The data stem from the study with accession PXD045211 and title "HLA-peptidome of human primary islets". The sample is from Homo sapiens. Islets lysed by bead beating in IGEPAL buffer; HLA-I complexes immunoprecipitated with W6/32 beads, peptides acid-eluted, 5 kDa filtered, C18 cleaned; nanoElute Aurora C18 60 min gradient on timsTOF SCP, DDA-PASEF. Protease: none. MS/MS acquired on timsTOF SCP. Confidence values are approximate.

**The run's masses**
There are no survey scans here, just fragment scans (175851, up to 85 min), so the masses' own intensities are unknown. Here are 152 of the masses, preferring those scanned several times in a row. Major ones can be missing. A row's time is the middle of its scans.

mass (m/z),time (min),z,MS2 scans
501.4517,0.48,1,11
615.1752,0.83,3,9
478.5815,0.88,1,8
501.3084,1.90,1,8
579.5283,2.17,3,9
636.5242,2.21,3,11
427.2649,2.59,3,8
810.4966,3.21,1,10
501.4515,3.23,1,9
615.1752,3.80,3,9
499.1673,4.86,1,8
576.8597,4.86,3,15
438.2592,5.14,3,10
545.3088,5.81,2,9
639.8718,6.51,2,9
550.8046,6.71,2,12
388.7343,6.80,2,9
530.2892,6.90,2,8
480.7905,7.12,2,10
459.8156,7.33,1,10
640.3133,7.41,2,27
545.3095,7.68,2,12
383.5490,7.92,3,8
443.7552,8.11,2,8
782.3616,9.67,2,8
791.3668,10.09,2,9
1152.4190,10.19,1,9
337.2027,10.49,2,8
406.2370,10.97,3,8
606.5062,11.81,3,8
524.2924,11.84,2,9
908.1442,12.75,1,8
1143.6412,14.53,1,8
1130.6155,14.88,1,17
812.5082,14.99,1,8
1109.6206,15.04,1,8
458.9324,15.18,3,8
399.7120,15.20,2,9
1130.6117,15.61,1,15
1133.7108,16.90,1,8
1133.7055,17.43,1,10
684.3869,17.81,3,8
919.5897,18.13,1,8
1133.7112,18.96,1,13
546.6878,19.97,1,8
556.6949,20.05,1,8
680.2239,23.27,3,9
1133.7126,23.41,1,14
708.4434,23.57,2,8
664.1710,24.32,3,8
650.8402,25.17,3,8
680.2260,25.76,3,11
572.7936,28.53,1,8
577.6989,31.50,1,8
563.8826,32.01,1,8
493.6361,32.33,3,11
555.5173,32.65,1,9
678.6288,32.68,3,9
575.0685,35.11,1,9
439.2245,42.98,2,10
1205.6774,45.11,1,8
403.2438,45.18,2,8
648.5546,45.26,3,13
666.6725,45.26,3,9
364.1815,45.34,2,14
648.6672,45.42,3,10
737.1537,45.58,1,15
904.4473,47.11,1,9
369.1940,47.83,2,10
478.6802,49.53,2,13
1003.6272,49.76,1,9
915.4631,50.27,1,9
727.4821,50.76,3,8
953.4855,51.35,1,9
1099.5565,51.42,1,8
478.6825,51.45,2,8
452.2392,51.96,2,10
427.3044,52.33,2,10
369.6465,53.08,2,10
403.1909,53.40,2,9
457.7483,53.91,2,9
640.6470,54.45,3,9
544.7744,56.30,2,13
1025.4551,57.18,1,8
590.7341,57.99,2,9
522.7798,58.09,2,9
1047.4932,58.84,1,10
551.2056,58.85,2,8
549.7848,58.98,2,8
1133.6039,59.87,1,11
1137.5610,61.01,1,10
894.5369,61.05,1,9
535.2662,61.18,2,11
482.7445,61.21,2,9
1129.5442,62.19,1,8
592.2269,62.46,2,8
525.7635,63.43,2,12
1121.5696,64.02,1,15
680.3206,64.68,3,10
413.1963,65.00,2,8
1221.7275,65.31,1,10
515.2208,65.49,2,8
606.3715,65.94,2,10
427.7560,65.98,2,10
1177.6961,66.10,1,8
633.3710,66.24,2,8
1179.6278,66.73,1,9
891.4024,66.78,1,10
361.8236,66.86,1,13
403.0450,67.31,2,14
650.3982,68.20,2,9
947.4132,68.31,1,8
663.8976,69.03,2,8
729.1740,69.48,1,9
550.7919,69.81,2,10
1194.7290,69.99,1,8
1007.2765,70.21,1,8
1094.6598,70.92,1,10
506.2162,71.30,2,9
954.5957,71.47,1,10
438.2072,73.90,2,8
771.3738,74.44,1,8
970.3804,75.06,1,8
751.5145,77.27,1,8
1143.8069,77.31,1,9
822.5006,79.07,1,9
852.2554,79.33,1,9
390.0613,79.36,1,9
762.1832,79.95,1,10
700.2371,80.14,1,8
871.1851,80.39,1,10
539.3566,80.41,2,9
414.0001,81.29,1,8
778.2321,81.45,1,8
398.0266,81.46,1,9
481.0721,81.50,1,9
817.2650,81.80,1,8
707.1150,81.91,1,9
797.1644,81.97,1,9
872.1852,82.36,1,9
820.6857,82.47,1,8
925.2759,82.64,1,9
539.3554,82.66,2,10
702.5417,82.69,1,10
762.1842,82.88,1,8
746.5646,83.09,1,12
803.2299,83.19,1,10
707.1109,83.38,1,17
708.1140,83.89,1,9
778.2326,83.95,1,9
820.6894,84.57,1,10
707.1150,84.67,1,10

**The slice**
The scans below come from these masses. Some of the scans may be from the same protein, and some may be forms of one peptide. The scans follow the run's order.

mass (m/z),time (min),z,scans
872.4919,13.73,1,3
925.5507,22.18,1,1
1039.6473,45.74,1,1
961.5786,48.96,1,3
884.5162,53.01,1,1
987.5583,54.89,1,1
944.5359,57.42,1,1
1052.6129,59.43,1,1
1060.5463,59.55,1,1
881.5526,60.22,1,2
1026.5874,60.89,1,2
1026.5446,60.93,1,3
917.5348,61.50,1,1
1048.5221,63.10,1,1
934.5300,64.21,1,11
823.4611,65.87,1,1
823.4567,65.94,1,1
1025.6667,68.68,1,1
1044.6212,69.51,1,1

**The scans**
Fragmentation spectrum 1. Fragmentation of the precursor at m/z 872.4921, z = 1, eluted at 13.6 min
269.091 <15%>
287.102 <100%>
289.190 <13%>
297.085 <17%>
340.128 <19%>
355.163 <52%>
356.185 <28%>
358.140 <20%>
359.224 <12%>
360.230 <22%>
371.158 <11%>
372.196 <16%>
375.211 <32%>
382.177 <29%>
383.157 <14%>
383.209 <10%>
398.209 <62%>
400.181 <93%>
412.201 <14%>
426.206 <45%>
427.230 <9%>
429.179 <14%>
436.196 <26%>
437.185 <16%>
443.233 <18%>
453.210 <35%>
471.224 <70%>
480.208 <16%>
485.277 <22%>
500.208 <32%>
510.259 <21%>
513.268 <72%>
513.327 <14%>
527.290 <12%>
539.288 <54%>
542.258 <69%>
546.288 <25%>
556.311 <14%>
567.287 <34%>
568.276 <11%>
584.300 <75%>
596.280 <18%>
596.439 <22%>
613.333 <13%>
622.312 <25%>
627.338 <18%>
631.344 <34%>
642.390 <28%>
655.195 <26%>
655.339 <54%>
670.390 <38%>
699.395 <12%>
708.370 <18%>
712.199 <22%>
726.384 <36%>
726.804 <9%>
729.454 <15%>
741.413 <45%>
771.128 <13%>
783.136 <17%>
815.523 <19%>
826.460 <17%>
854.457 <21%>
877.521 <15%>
Best hit: GNDIIAAAK
Estimated confidence: 95%
Assigned peaks: y3 = 289.190 | y4 = 360.230 | b3 = 287.102 | b4 = 400.181 | b5 = 513.268 | b6 = 584.300 | b7 = 655.339 | b8 = 726.384 | b4-H2O = 382.177 | b4-NH3 = 383.157 | b6-NH3 = 567.287 | b8-H2O = 708.370 | a4 = 372.196 | a5 = 485.277 | a6 = 556.311 | p-H2O = 854.457

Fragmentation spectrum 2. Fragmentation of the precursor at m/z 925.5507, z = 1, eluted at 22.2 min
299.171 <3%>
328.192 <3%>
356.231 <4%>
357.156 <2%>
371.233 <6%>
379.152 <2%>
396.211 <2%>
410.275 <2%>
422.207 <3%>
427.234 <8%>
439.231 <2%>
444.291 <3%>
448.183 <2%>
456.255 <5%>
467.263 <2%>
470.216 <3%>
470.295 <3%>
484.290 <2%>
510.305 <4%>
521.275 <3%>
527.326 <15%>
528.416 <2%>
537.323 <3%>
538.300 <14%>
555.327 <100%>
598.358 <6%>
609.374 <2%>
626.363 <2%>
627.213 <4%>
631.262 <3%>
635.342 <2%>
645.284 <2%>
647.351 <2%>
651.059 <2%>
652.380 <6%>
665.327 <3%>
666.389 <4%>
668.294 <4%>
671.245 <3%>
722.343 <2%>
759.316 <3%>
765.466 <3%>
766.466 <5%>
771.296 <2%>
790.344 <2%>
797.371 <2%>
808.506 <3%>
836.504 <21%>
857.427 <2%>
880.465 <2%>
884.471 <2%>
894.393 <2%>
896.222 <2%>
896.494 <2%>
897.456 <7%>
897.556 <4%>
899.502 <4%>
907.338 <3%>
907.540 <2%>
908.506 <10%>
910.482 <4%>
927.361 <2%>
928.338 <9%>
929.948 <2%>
Best hit: KQAQVPLAA
Estimated confidence: 99%
Assigned peaks: y4 = 371.233 | y5 = 470.295 | y6 = 598.358 | b4 = 456.255 | b5 = 555.327 | b6 = 652.380 | b7 = 765.466 | b8 = 836.504 | b4-NH3 = 439.231 | b5-H2O = 537.323 | b5-NH3 = 538.300 | b6-NH3 = 635.342 | a5 = 527.326 | a8 = 808.506 | p-H2O = 907.540 | internal-AQV = 299.171 | internal-QAQV = 427.234

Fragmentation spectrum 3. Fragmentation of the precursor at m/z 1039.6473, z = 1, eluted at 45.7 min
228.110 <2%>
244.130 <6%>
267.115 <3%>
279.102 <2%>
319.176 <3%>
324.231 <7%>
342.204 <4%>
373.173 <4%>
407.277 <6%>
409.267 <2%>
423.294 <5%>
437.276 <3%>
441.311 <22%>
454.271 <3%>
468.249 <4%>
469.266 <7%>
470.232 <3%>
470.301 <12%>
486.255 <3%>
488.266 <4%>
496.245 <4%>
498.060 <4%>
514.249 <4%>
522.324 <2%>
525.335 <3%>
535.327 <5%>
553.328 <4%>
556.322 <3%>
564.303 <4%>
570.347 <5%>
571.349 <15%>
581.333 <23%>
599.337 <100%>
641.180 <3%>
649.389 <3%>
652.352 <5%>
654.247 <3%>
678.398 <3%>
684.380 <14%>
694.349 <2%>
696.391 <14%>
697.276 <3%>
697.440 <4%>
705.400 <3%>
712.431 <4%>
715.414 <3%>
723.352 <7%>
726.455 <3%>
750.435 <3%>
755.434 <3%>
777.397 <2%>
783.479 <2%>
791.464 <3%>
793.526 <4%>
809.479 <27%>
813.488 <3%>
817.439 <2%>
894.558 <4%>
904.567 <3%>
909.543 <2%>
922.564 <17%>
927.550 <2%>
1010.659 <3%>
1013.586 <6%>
Best hit: ILDKEPIIV
Estimated confidence: 99%
Assigned peaks: y4 = 441.311 | y5 = 570.347 | y7 = 813.488 | b3 = 342.204 | b4 = 470.301 | b5 = 599.337 | b6 = 696.391 | b7 = 809.479 | b8 = 922.564 | y4-H2O = 423.294 | y8-NH3 = 909.543 | b5-H2O = 581.333 | b6-H2O = 678.398 | b7-H2O = 791.464 | b8-H2O = 904.567 | a5 = 571.349 | a8 = 894.558 | internal-DK = 244.130 | internal-PII = 324.231 | internal-DKE = 373.173 | internal-DKEP = 470.232 | internal-LDKE = 486.255

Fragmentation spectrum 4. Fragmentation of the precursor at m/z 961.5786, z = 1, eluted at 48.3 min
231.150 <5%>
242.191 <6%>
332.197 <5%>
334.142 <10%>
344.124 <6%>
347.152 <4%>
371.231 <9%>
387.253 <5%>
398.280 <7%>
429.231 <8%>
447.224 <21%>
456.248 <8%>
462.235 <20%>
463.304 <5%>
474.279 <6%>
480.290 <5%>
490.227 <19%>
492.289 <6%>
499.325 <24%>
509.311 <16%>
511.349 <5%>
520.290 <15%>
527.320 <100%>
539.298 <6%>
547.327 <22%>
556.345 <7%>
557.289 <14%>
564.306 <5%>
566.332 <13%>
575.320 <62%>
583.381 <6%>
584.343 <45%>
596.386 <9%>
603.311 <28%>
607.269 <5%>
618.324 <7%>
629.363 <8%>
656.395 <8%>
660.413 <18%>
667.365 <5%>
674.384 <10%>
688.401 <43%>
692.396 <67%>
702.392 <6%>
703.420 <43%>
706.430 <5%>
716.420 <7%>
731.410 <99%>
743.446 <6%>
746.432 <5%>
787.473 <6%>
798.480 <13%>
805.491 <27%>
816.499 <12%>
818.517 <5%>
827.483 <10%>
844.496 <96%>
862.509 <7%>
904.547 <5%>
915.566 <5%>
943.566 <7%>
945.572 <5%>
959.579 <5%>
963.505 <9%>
Best hit: GVLKEGFLV
Estimated confidence: 99%
Assigned peaks: y5 = 564.306 | y6 = 692.396 | y7 = 805.491 | y8 = 904.547 | b4 = 398.280 | b5 = 527.320 | b6 = 584.343 | b7 = 731.410 | b8 = 844.496 | y6-H2O = 674.384 | y7-H2O = 787.473 | b5-H2O = 509.311 | b6-H2O = 566.332 | a3 = 242.191 | a5 = 499.325 | a6 = 556.345 | a7 = 703.420 | a8 = 816.499 | p-H2O = 943.566 | internal-EGF = 334.142 | internal-LKE = 371.231 | internal-EGFL = 447.224 | internal-KEGF = 462.235

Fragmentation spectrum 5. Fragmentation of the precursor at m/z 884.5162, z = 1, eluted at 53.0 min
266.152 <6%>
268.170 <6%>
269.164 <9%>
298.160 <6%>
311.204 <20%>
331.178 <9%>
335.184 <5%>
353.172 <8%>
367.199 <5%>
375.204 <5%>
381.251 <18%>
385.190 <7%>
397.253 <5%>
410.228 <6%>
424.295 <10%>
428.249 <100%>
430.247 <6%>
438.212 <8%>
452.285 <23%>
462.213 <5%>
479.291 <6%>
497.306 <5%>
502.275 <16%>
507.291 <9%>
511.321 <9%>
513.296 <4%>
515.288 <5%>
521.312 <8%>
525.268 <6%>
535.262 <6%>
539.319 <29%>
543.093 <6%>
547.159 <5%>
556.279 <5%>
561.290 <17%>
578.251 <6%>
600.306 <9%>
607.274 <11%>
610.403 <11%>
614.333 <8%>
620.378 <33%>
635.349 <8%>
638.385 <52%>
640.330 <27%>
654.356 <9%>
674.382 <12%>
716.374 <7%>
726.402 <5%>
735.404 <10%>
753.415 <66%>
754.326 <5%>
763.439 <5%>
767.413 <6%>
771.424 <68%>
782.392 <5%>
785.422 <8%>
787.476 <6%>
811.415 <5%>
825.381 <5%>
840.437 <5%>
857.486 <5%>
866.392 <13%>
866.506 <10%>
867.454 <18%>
Best hit: IPIGASVDL
Estimated confidence: 99%
Assigned peaks: y6 = 561.290 | y7 = 674.382 | y8 = 771.424 | b4 = 381.251 | b5 = 452.285 | b6 = 539.319 | b7 = 638.385 | b8 = 753.415 | b6-H2O = 521.312 | b7-H2O = 620.378 | b8-H2O = 735.404 | a5 = 424.295 | a6 = 511.321 | p-H2O = 866.506 | internal-PIG = 268.170

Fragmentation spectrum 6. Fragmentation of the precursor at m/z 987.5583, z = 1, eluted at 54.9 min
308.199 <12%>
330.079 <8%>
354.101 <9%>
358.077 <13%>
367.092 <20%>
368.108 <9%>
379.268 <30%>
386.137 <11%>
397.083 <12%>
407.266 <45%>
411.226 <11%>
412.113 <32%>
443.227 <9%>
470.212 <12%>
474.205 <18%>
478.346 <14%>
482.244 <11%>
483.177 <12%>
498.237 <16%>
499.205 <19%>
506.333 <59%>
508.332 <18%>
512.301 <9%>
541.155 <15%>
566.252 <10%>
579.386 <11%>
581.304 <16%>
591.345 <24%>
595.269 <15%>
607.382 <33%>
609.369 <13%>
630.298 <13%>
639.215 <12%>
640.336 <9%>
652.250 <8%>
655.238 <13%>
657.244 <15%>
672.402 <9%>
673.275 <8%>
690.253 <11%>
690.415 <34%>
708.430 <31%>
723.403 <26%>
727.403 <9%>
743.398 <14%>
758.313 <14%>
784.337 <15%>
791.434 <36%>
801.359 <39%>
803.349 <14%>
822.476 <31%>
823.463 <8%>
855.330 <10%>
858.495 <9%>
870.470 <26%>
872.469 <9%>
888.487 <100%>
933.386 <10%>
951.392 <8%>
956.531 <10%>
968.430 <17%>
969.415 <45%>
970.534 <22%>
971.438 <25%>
Best hit: VPPLVTTNF
Estimated confidence: 99%
Assigned peaks: y7 = 791.434 | y8 = 888.487 | b4 = 407.266 | b5 = 506.333 | b6 = 607.382 | b7 = 708.430 | b8 = 822.476 | y8-H2O = 870.470 | b7-H2O = 690.415 | a4 = 379.268 | a5 = 478.346 | a6 = 579.386 | p-NH3 = 970.534 | internal-PPL = 308.199 | internal-PPLVTT = 609.369

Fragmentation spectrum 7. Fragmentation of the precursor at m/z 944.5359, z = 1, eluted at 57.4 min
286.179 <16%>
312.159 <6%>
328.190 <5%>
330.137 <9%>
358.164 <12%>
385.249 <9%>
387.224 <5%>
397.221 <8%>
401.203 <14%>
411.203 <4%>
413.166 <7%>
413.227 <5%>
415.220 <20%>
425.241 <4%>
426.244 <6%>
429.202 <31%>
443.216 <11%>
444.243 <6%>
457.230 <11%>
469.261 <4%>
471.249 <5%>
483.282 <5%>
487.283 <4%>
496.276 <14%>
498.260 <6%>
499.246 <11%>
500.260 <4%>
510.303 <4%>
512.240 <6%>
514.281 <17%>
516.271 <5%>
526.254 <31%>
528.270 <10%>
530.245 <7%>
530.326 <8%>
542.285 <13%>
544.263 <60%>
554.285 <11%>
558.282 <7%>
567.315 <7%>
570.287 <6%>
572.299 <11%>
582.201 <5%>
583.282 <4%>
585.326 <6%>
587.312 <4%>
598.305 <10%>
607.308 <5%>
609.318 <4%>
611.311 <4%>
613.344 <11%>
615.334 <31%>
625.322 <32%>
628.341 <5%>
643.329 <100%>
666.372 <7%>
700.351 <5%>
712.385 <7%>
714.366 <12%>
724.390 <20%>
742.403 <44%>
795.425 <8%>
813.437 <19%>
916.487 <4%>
Best hit: TLAEEVVAL
Estimated confidence: 99%
Assigned peaks: y5 = 530.326 | b3 = 286.179 | b4 = 415.220 | b5 = 544.263 | b6 = 643.329 | b7 = 742.403 | b8 = 813.437 | y7-H2O = 712.385 | b5-H2O = 526.254 | b6-H2O = 625.322 | b7-H2O = 724.390 | b8-H2O = 795.425 | a4 = 387.224 | a5 = 516.271 | a6 = 615.334 | internal-EVV = 328.190 | internal-EEV = 358.164 | internal-AEEV = 429.202 | internal-LAEE = 443.216 | internal-EEVV = 457.230

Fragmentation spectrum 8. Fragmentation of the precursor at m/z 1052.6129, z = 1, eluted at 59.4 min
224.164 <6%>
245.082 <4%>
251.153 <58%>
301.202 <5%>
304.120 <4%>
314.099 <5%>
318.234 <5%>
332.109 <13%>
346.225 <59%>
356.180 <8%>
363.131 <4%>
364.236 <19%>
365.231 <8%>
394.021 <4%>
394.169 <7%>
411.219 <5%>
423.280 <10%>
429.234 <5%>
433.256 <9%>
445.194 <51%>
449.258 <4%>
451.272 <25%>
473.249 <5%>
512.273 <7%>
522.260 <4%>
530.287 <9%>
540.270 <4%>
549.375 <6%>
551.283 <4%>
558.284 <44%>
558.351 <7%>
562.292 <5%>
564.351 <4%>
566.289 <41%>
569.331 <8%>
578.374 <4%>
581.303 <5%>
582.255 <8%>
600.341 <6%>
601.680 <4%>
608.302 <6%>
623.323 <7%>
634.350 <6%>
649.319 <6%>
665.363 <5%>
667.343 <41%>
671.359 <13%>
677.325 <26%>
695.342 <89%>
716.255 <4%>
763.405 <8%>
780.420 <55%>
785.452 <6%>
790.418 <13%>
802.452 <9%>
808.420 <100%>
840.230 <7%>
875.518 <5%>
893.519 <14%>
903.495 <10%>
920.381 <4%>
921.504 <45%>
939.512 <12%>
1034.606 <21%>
Best hit: HLLSDELLL
Estimated confidence: 99%
Assigned peaks: y7 = 802.452 | b2 = 251.153 | b3 = 364.236 | b4 = 451.272 | b5 = 566.289 | b6 = 695.342 | b7 = 808.420 | b8 = 921.504 | y6-H2O = 671.359 | b4-H2O = 433.256 | b6-H2O = 677.325 | b7-H2O = 790.418 | b8-H2O = 903.495 | a6 = 667.343 | a7 = 780.420 | a8 = 893.519 | p-H2O = 1034.606 | internal-DE = 245.082 | internal-SDE-H2O = 314.099 | internal-SDE = 332.109 | internal-LLSD = 429.234 | internal-LSDE = 445.194

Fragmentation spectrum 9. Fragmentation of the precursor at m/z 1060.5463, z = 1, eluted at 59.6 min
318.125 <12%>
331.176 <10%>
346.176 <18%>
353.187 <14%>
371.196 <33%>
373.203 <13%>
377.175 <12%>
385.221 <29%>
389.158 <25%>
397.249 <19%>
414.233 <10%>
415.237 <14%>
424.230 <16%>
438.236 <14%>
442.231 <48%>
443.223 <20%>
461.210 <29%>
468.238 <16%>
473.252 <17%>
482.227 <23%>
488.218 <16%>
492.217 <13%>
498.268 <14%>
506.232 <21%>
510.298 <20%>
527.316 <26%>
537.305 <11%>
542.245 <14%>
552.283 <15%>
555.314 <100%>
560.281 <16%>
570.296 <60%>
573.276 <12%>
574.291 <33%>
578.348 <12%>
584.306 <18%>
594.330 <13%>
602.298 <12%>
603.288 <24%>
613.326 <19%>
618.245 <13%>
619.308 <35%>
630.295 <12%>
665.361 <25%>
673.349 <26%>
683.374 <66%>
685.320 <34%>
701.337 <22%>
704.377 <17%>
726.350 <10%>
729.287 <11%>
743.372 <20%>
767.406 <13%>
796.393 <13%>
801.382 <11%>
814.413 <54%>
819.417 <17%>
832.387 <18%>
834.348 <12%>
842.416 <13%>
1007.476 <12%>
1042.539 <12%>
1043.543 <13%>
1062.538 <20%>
Best hit: GLAEALQMEV
Estimated confidence: 99%
Assigned peaks: y4 = 506.232 | y5 = 619.308 | b4 = 371.196 | b5 = 442.231 | b6 = 555.314 | b7 = 683.374 | b8 = 814.413 | y4-H2O = 488.218 | y5-NH3 = 602.298 | y7-H2O = 801.382 | b5-H2O = 424.230 | b6-H2O = 537.305 | b7-H2O = 665.361 | b8-H2O = 796.393 | a5 = 414.233 | a6 = 527.316 | p-H2O = 1042.539 | p-H2O 13C = 1043.543

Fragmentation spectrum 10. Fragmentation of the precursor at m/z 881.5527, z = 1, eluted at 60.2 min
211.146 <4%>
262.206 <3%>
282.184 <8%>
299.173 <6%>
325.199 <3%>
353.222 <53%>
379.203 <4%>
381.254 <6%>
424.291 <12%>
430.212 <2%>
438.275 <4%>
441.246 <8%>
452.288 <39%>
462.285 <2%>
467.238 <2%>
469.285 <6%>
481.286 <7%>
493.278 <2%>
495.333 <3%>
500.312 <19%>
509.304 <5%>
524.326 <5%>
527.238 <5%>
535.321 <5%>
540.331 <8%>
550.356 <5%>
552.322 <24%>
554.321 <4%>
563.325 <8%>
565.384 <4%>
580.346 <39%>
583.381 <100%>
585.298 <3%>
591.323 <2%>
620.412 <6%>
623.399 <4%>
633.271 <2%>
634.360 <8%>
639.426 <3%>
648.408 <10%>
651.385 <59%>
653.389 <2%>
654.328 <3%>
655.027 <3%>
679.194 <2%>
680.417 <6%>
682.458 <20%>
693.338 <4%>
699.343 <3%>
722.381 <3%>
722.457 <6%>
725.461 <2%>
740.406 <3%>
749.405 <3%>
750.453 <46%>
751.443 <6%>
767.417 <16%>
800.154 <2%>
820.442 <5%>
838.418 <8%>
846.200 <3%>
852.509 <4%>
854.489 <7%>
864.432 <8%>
Best hit: AQVPLAAVI
Estimated confidence: 99%
Assigned peaks: y6 = 583.381 | y7 = 682.458 | b3 = 299.173 | b5 = 509.304 | b6 = 580.346 | b7 = 651.385 | b8 = 750.453 | b4-NH3 = 379.203 | b6-NH3 = 563.325 | b7-NH3 = 634.360 | a8 = 722.457 | internal-PL = 211.146 | internal-PLA = 282.184 | internal-PLAA = 353.222 | internal-VPLA = 381.254 | internal-QVPL = 438.275 | internal-PLAAV = 452.288

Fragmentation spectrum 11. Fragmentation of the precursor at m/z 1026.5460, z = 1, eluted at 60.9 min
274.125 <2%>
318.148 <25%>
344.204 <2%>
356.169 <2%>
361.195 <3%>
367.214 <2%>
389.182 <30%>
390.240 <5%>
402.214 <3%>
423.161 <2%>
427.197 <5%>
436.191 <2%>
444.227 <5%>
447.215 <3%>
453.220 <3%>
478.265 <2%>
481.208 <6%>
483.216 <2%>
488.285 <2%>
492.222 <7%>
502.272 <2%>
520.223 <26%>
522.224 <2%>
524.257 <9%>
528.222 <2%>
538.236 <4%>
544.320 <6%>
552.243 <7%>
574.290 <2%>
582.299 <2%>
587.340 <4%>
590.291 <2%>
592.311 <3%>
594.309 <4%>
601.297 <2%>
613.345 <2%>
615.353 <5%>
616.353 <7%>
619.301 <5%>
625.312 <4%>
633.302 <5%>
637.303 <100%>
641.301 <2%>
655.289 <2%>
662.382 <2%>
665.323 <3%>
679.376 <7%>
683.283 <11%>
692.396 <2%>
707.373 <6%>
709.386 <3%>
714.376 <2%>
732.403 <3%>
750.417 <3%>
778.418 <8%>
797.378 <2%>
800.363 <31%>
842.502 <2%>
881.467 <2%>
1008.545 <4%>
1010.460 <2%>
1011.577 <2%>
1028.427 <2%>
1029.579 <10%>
Best hit: LLYPGYAMV
Estimated confidence: 99%
Assigned peaks: y4 = 483.216 | y6 = 637.303 | y7 = 800.363 | b3 = 390.240 | b5 = 544.320 | b6 = 707.373 | b7 = 778.418 | a6 = 679.376 | a7 = 750.417 | p-H2O = 1008.545 | internal-YPG = 318.148 | internal-PGYA = 389.182 | internal-YPGY = 481.208 | internal-PGYAM = 520.223

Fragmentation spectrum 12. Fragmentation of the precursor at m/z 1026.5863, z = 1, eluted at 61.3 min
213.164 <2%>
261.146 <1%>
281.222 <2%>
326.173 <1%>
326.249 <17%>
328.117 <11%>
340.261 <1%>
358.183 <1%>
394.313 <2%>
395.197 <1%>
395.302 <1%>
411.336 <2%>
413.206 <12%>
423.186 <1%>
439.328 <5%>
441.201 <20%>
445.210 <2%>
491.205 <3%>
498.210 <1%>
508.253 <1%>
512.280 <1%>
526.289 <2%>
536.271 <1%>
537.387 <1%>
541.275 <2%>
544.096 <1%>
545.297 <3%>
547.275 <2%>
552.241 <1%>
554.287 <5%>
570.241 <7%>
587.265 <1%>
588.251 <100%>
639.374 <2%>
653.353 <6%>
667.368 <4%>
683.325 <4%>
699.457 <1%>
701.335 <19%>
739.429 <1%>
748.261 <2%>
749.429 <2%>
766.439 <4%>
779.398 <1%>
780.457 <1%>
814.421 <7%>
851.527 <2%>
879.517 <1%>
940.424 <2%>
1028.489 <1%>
Best hit: VILLPDDIE
Estimated confidence: 99%
Assigned peaks: y2 = 261.146 | y4 = 491.205 | y5 = 588.251 | y6 = 701.335 | y7 = 814.421 | b2 = 213.164 | b3 = 326.249 | b4 = 439.328 | b7 = 766.439 | b8 = 879.517 | y5-H2O = 570.241 | y6-H2O = 683.325 | a4 = 411.336 | a8 = 851.527 | internal-LPD = 326.173 | internal-PDD = 328.117 | internal-ILL = 340.261 | internal-LPDD = 441.201

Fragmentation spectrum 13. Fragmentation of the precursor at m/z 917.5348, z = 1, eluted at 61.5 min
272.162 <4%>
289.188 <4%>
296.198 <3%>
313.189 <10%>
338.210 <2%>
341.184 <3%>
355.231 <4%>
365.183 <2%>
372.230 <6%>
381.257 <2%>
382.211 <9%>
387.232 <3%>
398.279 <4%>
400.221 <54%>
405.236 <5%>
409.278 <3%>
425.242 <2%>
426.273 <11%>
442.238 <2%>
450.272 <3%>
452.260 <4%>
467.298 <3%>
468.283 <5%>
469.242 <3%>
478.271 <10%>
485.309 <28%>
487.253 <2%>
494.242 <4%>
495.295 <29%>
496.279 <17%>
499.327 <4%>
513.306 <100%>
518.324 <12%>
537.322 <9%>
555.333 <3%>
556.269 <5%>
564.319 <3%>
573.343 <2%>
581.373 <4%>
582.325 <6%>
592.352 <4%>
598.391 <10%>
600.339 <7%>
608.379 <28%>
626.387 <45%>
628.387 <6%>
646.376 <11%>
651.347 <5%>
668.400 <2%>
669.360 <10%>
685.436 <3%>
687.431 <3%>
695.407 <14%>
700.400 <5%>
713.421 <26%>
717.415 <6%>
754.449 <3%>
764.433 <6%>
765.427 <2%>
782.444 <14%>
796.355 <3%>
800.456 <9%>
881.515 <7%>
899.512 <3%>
Best hit: SIAQIISSV
Estimated confidence: 99%
Assigned peaks: y4 = 405.236 | y5 = 518.324 | y6 = 646.376 | y7 = 717.415 | b3 = 272.162 | b4 = 400.221 | b5 = 513.306 | b6 = 626.387 | b7 = 713.421 | b8 = 800.456 | y4-H2O = 387.232 | b4-H2O = 382.211 | b5-H2O = 495.295 | b5-NH3 = 496.279 | b6-H2O = 608.379 | b7-H2O = 695.407 | b8-H2O = 782.444 | a4 = 372.230 | a5 = 485.309 | a6 = 598.391 | a7 = 685.436 | internal-IAQ = 313.189 | internal-QII = 355.231 | internal-IAQI = 426.273

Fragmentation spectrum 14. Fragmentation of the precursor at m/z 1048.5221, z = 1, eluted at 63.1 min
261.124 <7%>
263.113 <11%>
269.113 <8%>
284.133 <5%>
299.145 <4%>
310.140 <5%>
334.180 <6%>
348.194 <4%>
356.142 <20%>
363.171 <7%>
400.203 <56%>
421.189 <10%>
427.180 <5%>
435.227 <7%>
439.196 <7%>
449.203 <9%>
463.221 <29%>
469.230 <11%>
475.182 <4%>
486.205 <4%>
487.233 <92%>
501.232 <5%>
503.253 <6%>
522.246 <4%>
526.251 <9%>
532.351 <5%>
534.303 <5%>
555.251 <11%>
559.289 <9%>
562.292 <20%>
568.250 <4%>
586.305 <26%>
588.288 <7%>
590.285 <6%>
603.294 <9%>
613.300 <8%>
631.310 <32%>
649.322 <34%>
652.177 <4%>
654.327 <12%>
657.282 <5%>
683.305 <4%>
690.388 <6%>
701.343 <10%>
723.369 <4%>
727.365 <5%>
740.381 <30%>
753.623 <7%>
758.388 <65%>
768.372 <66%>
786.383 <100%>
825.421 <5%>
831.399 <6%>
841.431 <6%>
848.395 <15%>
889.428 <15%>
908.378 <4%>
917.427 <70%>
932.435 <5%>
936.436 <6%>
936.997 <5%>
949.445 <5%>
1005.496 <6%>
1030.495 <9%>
Best hit: SLFDVSHML
Estimated confidence: 99%
Assigned peaks: y3 = 400.203 | y4 = 487.233 | y5 = 586.305 | y7 = 848.395 | b3 = 348.194 | b4 = 463.221 | b5 = 562.292 | b6 = 649.322 | b7 = 786.383 | b8 = 917.427 | y4-H2O = 469.230 | b6-H2O = 631.310 | b7-H2O = 768.372 | a4 = 435.227 | a5 = 534.303 | a7 = 758.388 | a8 = 889.428 | internal-HM = 269.113 | internal-SHM = 356.142 | internal-DVSH = 439.196 | internal-FDVS = 449.203

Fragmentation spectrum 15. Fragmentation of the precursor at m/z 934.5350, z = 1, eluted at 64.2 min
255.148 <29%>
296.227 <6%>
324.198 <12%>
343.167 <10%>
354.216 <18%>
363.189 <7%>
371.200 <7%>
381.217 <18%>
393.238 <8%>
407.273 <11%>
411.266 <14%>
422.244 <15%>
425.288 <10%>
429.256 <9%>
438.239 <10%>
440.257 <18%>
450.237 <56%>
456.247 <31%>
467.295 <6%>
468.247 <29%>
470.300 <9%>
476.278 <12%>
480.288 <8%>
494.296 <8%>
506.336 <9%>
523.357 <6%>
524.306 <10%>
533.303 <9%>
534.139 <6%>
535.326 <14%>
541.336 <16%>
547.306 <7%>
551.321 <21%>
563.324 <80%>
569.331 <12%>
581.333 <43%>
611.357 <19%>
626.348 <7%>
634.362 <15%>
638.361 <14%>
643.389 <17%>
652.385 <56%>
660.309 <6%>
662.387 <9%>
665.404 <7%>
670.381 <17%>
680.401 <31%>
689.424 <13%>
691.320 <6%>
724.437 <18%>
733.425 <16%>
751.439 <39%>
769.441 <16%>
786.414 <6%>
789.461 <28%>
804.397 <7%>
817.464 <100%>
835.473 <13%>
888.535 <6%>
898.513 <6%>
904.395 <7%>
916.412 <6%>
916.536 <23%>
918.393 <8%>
Best hit: [Gln->pyro-Glu]-QVLGSLVHV
Estimated confidence: 99%
Assigned peaks: y2 = 255.148 | y3 = 354.216 | y4 = 467.295 | y6 = 611.357 | y7 = 724.437 | b3 = 324.198 | b4 = 381.217 | b5 = 468.247 | b6 = 581.333 | b7 = 680.401 | b8 = 817.464 | b5-H2O = 450.237 | b6-H2O = 563.324 | b7-H2O = 662.387 | a5 = 440.257 | a8 = 789.461 | p-H2O = 916.536
Apparently also in the isolation window: ASSPLITVF (1+), giving b4 = 343.167 | b5 = 456.247 | b6 = 569.331 | b7 = 670.381 | y6 = 689.424 | b8 = 769.441

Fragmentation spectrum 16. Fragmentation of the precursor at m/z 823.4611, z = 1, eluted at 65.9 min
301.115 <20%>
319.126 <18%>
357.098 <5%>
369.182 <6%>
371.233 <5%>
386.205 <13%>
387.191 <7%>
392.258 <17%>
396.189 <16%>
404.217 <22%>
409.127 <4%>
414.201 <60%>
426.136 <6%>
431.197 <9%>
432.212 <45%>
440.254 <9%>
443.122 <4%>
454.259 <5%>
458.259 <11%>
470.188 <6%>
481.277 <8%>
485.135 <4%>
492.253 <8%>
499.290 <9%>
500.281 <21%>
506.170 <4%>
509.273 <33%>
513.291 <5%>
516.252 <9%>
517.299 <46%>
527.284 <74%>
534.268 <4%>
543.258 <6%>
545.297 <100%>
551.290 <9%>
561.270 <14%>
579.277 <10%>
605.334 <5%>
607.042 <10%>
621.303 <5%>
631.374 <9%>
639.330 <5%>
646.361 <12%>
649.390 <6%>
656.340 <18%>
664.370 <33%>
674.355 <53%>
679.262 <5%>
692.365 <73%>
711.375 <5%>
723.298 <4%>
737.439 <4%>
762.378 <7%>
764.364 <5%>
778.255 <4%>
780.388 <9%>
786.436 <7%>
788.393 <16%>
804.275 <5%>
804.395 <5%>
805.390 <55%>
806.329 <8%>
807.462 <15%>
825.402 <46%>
Best hit: SSGSILFL
Estimated confidence: 99%
Assigned peaks: y3 = 392.258 | y6 = 649.390 | b4 = 319.126 | b5 = 432.212 | b6 = 545.297 | b7 = 692.365 | b4-H2O = 301.115 | b5-H2O = 414.201 | b6-H2O = 527.284 | b7-H2O = 674.355 | a5 = 404.217 | a6 = 517.299 | a7 = 664.370 | internal-GSIL = 371.233

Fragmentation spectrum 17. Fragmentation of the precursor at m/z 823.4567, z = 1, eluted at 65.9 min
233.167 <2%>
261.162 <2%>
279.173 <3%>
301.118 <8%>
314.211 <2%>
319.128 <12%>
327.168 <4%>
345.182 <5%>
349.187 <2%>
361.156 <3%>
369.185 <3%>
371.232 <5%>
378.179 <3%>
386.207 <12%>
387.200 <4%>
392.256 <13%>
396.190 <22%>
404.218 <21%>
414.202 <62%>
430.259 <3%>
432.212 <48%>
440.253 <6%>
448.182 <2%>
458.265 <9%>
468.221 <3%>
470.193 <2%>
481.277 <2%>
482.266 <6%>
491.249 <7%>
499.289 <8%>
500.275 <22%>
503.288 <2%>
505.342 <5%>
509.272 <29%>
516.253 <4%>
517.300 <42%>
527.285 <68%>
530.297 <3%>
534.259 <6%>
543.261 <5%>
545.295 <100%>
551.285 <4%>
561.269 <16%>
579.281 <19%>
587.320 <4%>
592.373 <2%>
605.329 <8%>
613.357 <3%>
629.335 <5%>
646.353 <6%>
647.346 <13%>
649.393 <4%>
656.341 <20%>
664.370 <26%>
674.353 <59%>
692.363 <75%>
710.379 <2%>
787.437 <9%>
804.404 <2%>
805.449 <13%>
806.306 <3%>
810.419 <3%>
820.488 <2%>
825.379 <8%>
Same precursor as scan 16 and at about the same time. Shared peaks include scan 16's b4, b5, b6, b7, y3 and y6.
Best hit: SSGSILFL
Estimated confidence: 95%
Assigned peaks: y2 = 279.173 | y3 = 392.256 | y4 = 505.342 | y5 = 592.373 | y6 = 649.393 | b4 = 319.128 | b5 = 432.212 | b6 = 545.295 | b7 = 692.363 | y2-H2O = 261.162 | b4-H2O = 301.118 | b5-H2O = 414.202 | b6-H2O = 527.285 | b7-H2O = 674.353 | a5 = 404.218 | a6 = 517.300 | a7 = 664.370 | p-H2O = 805.449 | internal-SIL = 314.211 | internal-SGSI = 345.182 | internal-GSIL = 371.232

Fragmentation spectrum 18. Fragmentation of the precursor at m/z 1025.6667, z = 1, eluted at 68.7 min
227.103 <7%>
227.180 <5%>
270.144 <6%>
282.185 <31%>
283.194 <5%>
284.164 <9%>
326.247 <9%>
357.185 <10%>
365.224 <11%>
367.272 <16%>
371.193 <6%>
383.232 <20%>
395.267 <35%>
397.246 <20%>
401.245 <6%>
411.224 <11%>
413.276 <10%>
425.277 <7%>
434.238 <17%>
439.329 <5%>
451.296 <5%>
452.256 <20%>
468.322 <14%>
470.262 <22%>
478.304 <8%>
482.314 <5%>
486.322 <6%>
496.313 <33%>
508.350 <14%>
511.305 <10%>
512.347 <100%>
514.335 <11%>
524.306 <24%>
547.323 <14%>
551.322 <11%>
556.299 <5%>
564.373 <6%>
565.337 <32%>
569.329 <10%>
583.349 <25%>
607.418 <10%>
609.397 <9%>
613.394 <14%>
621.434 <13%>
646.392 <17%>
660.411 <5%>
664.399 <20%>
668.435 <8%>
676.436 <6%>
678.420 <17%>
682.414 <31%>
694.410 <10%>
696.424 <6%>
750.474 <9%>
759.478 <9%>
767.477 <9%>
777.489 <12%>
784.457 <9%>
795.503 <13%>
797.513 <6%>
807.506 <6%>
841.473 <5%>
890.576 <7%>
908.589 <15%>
Best hit: ILVSTPALLV
Estimated confidence: 99%
Assigned peaks: y5 = 512.347 | y6 = 613.394 | b2 = 227.180 | b3 = 326.247 | b4 = 413.276 | b5 = 514.335 | b7 = 682.414 | b8 = 795.503 | b9 = 908.589 | b5-H2O = 496.313 | b7-H2O = 664.399 | b8-H2O = 777.489 | b9-H2O = 890.576 | internal-TPA = 270.144 | internal-PAL = 282.185 | internal-STPA = 357.185 | internal-TPAL = 383.232 | internal-PALL = 395.267 | internal-LVST = 401.245

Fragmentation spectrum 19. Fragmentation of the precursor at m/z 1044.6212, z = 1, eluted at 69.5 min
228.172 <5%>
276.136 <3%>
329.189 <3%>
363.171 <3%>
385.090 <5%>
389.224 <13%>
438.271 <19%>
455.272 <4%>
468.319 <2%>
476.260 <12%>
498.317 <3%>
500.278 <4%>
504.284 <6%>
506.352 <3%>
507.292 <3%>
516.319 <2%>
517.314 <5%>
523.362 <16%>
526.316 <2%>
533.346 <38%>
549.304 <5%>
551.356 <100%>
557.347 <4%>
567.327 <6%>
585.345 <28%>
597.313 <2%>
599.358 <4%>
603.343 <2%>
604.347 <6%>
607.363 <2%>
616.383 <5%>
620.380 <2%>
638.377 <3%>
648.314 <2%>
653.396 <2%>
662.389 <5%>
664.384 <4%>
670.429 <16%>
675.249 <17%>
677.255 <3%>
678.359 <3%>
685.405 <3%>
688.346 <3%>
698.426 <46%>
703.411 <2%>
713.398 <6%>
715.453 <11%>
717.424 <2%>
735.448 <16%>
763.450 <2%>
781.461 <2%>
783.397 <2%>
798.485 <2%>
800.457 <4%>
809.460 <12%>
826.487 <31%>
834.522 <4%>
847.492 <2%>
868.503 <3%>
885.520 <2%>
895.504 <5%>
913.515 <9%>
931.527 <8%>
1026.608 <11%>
Best hit: [Gln->pyro-Glu]-QVVKIFQSI
Estimated confidence: 99%
Assigned peaks: y5 = 607.363 | y6 = 735.448 | y7 = 834.522 | b4 = 438.271 | b5 = 551.356 | b6 = 698.426 | b7 = 826.487 | b8 = 913.515 | y3-H2O = 329.189 | y4-H2O = 476.260 | y6-H2O = 717.424 | b5-H2O = 533.346 | b7-NH3 = 809.460 | b8-H2O = 895.504 | a5 = 523.362 | a6 = 670.429 | a7 = 798.485 | a8 = 885.520 | p-H2O = 1026.608 | internal-VK = 228.172 | internal-FQ = 276.136 | internal-FQS = 363.171 | internal-IFQ = 389.224 | internal-KIFQ = 517.314

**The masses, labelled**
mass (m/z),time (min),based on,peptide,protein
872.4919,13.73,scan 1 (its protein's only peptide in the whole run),GNDIIAAAK,VCL (rests on one peptide)
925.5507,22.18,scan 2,KQAQVPLAA,SEC24C
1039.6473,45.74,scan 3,ILDKEPIIV,MAGI1
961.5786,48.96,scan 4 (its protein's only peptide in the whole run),GVLKEGFLV,PLEK2 (rests on one peptide)
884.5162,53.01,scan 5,IPIGASVDL,MAGI1
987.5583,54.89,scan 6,VPPLVTTNF,SEC24C
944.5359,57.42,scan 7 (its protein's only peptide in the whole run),TLAEEVVAL,HERC2P3 (or a close relative) (rests on one peptide)
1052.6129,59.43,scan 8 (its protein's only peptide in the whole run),HLLSDELLL,FBXL3 (rests on one peptide)
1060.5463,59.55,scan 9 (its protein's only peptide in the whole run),GLAEALQMEV,KDSR (rests on one peptide)
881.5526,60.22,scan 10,AQVPLAAVI,SEC24C
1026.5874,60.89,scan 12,VILLPDDIE,SERPINB1
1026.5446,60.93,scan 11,LLYPGYAMV,GJB1
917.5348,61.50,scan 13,SIAQIISSV,RREB1
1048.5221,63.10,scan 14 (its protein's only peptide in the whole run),SLFDVSHML,AMT (rests on one peptide)
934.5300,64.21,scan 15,[Gln->pyro-Glu]-QVLGSLVHV,CES2
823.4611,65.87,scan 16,SSGSILFL,SERPINB1
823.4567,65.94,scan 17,SSGSILFL,SERPINB1
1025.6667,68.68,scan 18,ILVSTPALLV,GJB1
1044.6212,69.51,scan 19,[Gln->pyro-Glu]-QVVKIFQSI,MAGI1

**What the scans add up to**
- Scans 2, 6 and 10: 3 peptides of Protein transport protein Sec24C (SEC24C, P53992). These scans cover residues 353-361 and 389-399 of its 1094 residues.
- Scans 3, 5 and 19: 3 peptides of Membrane-associated guanylate kinase, WW and PDZ domain-containing protein 1 (MAGI1, Q96QZ7). These scans cover residues 534-550 and 575-583 of its 1491 residues.
- Scans 11 and 18: 2 peptides of Gap junction beta-1 protein (GJB1, P08034). These scans cover residues 82-91 and 155-163 of its 283 residues.
- Scans 12, 16 and 17: 2 peptides of Leukocyte elastase inhibitor (SERPINB1, P30740). These scans cover residues 229-237 and 366-373 of its 379 residues.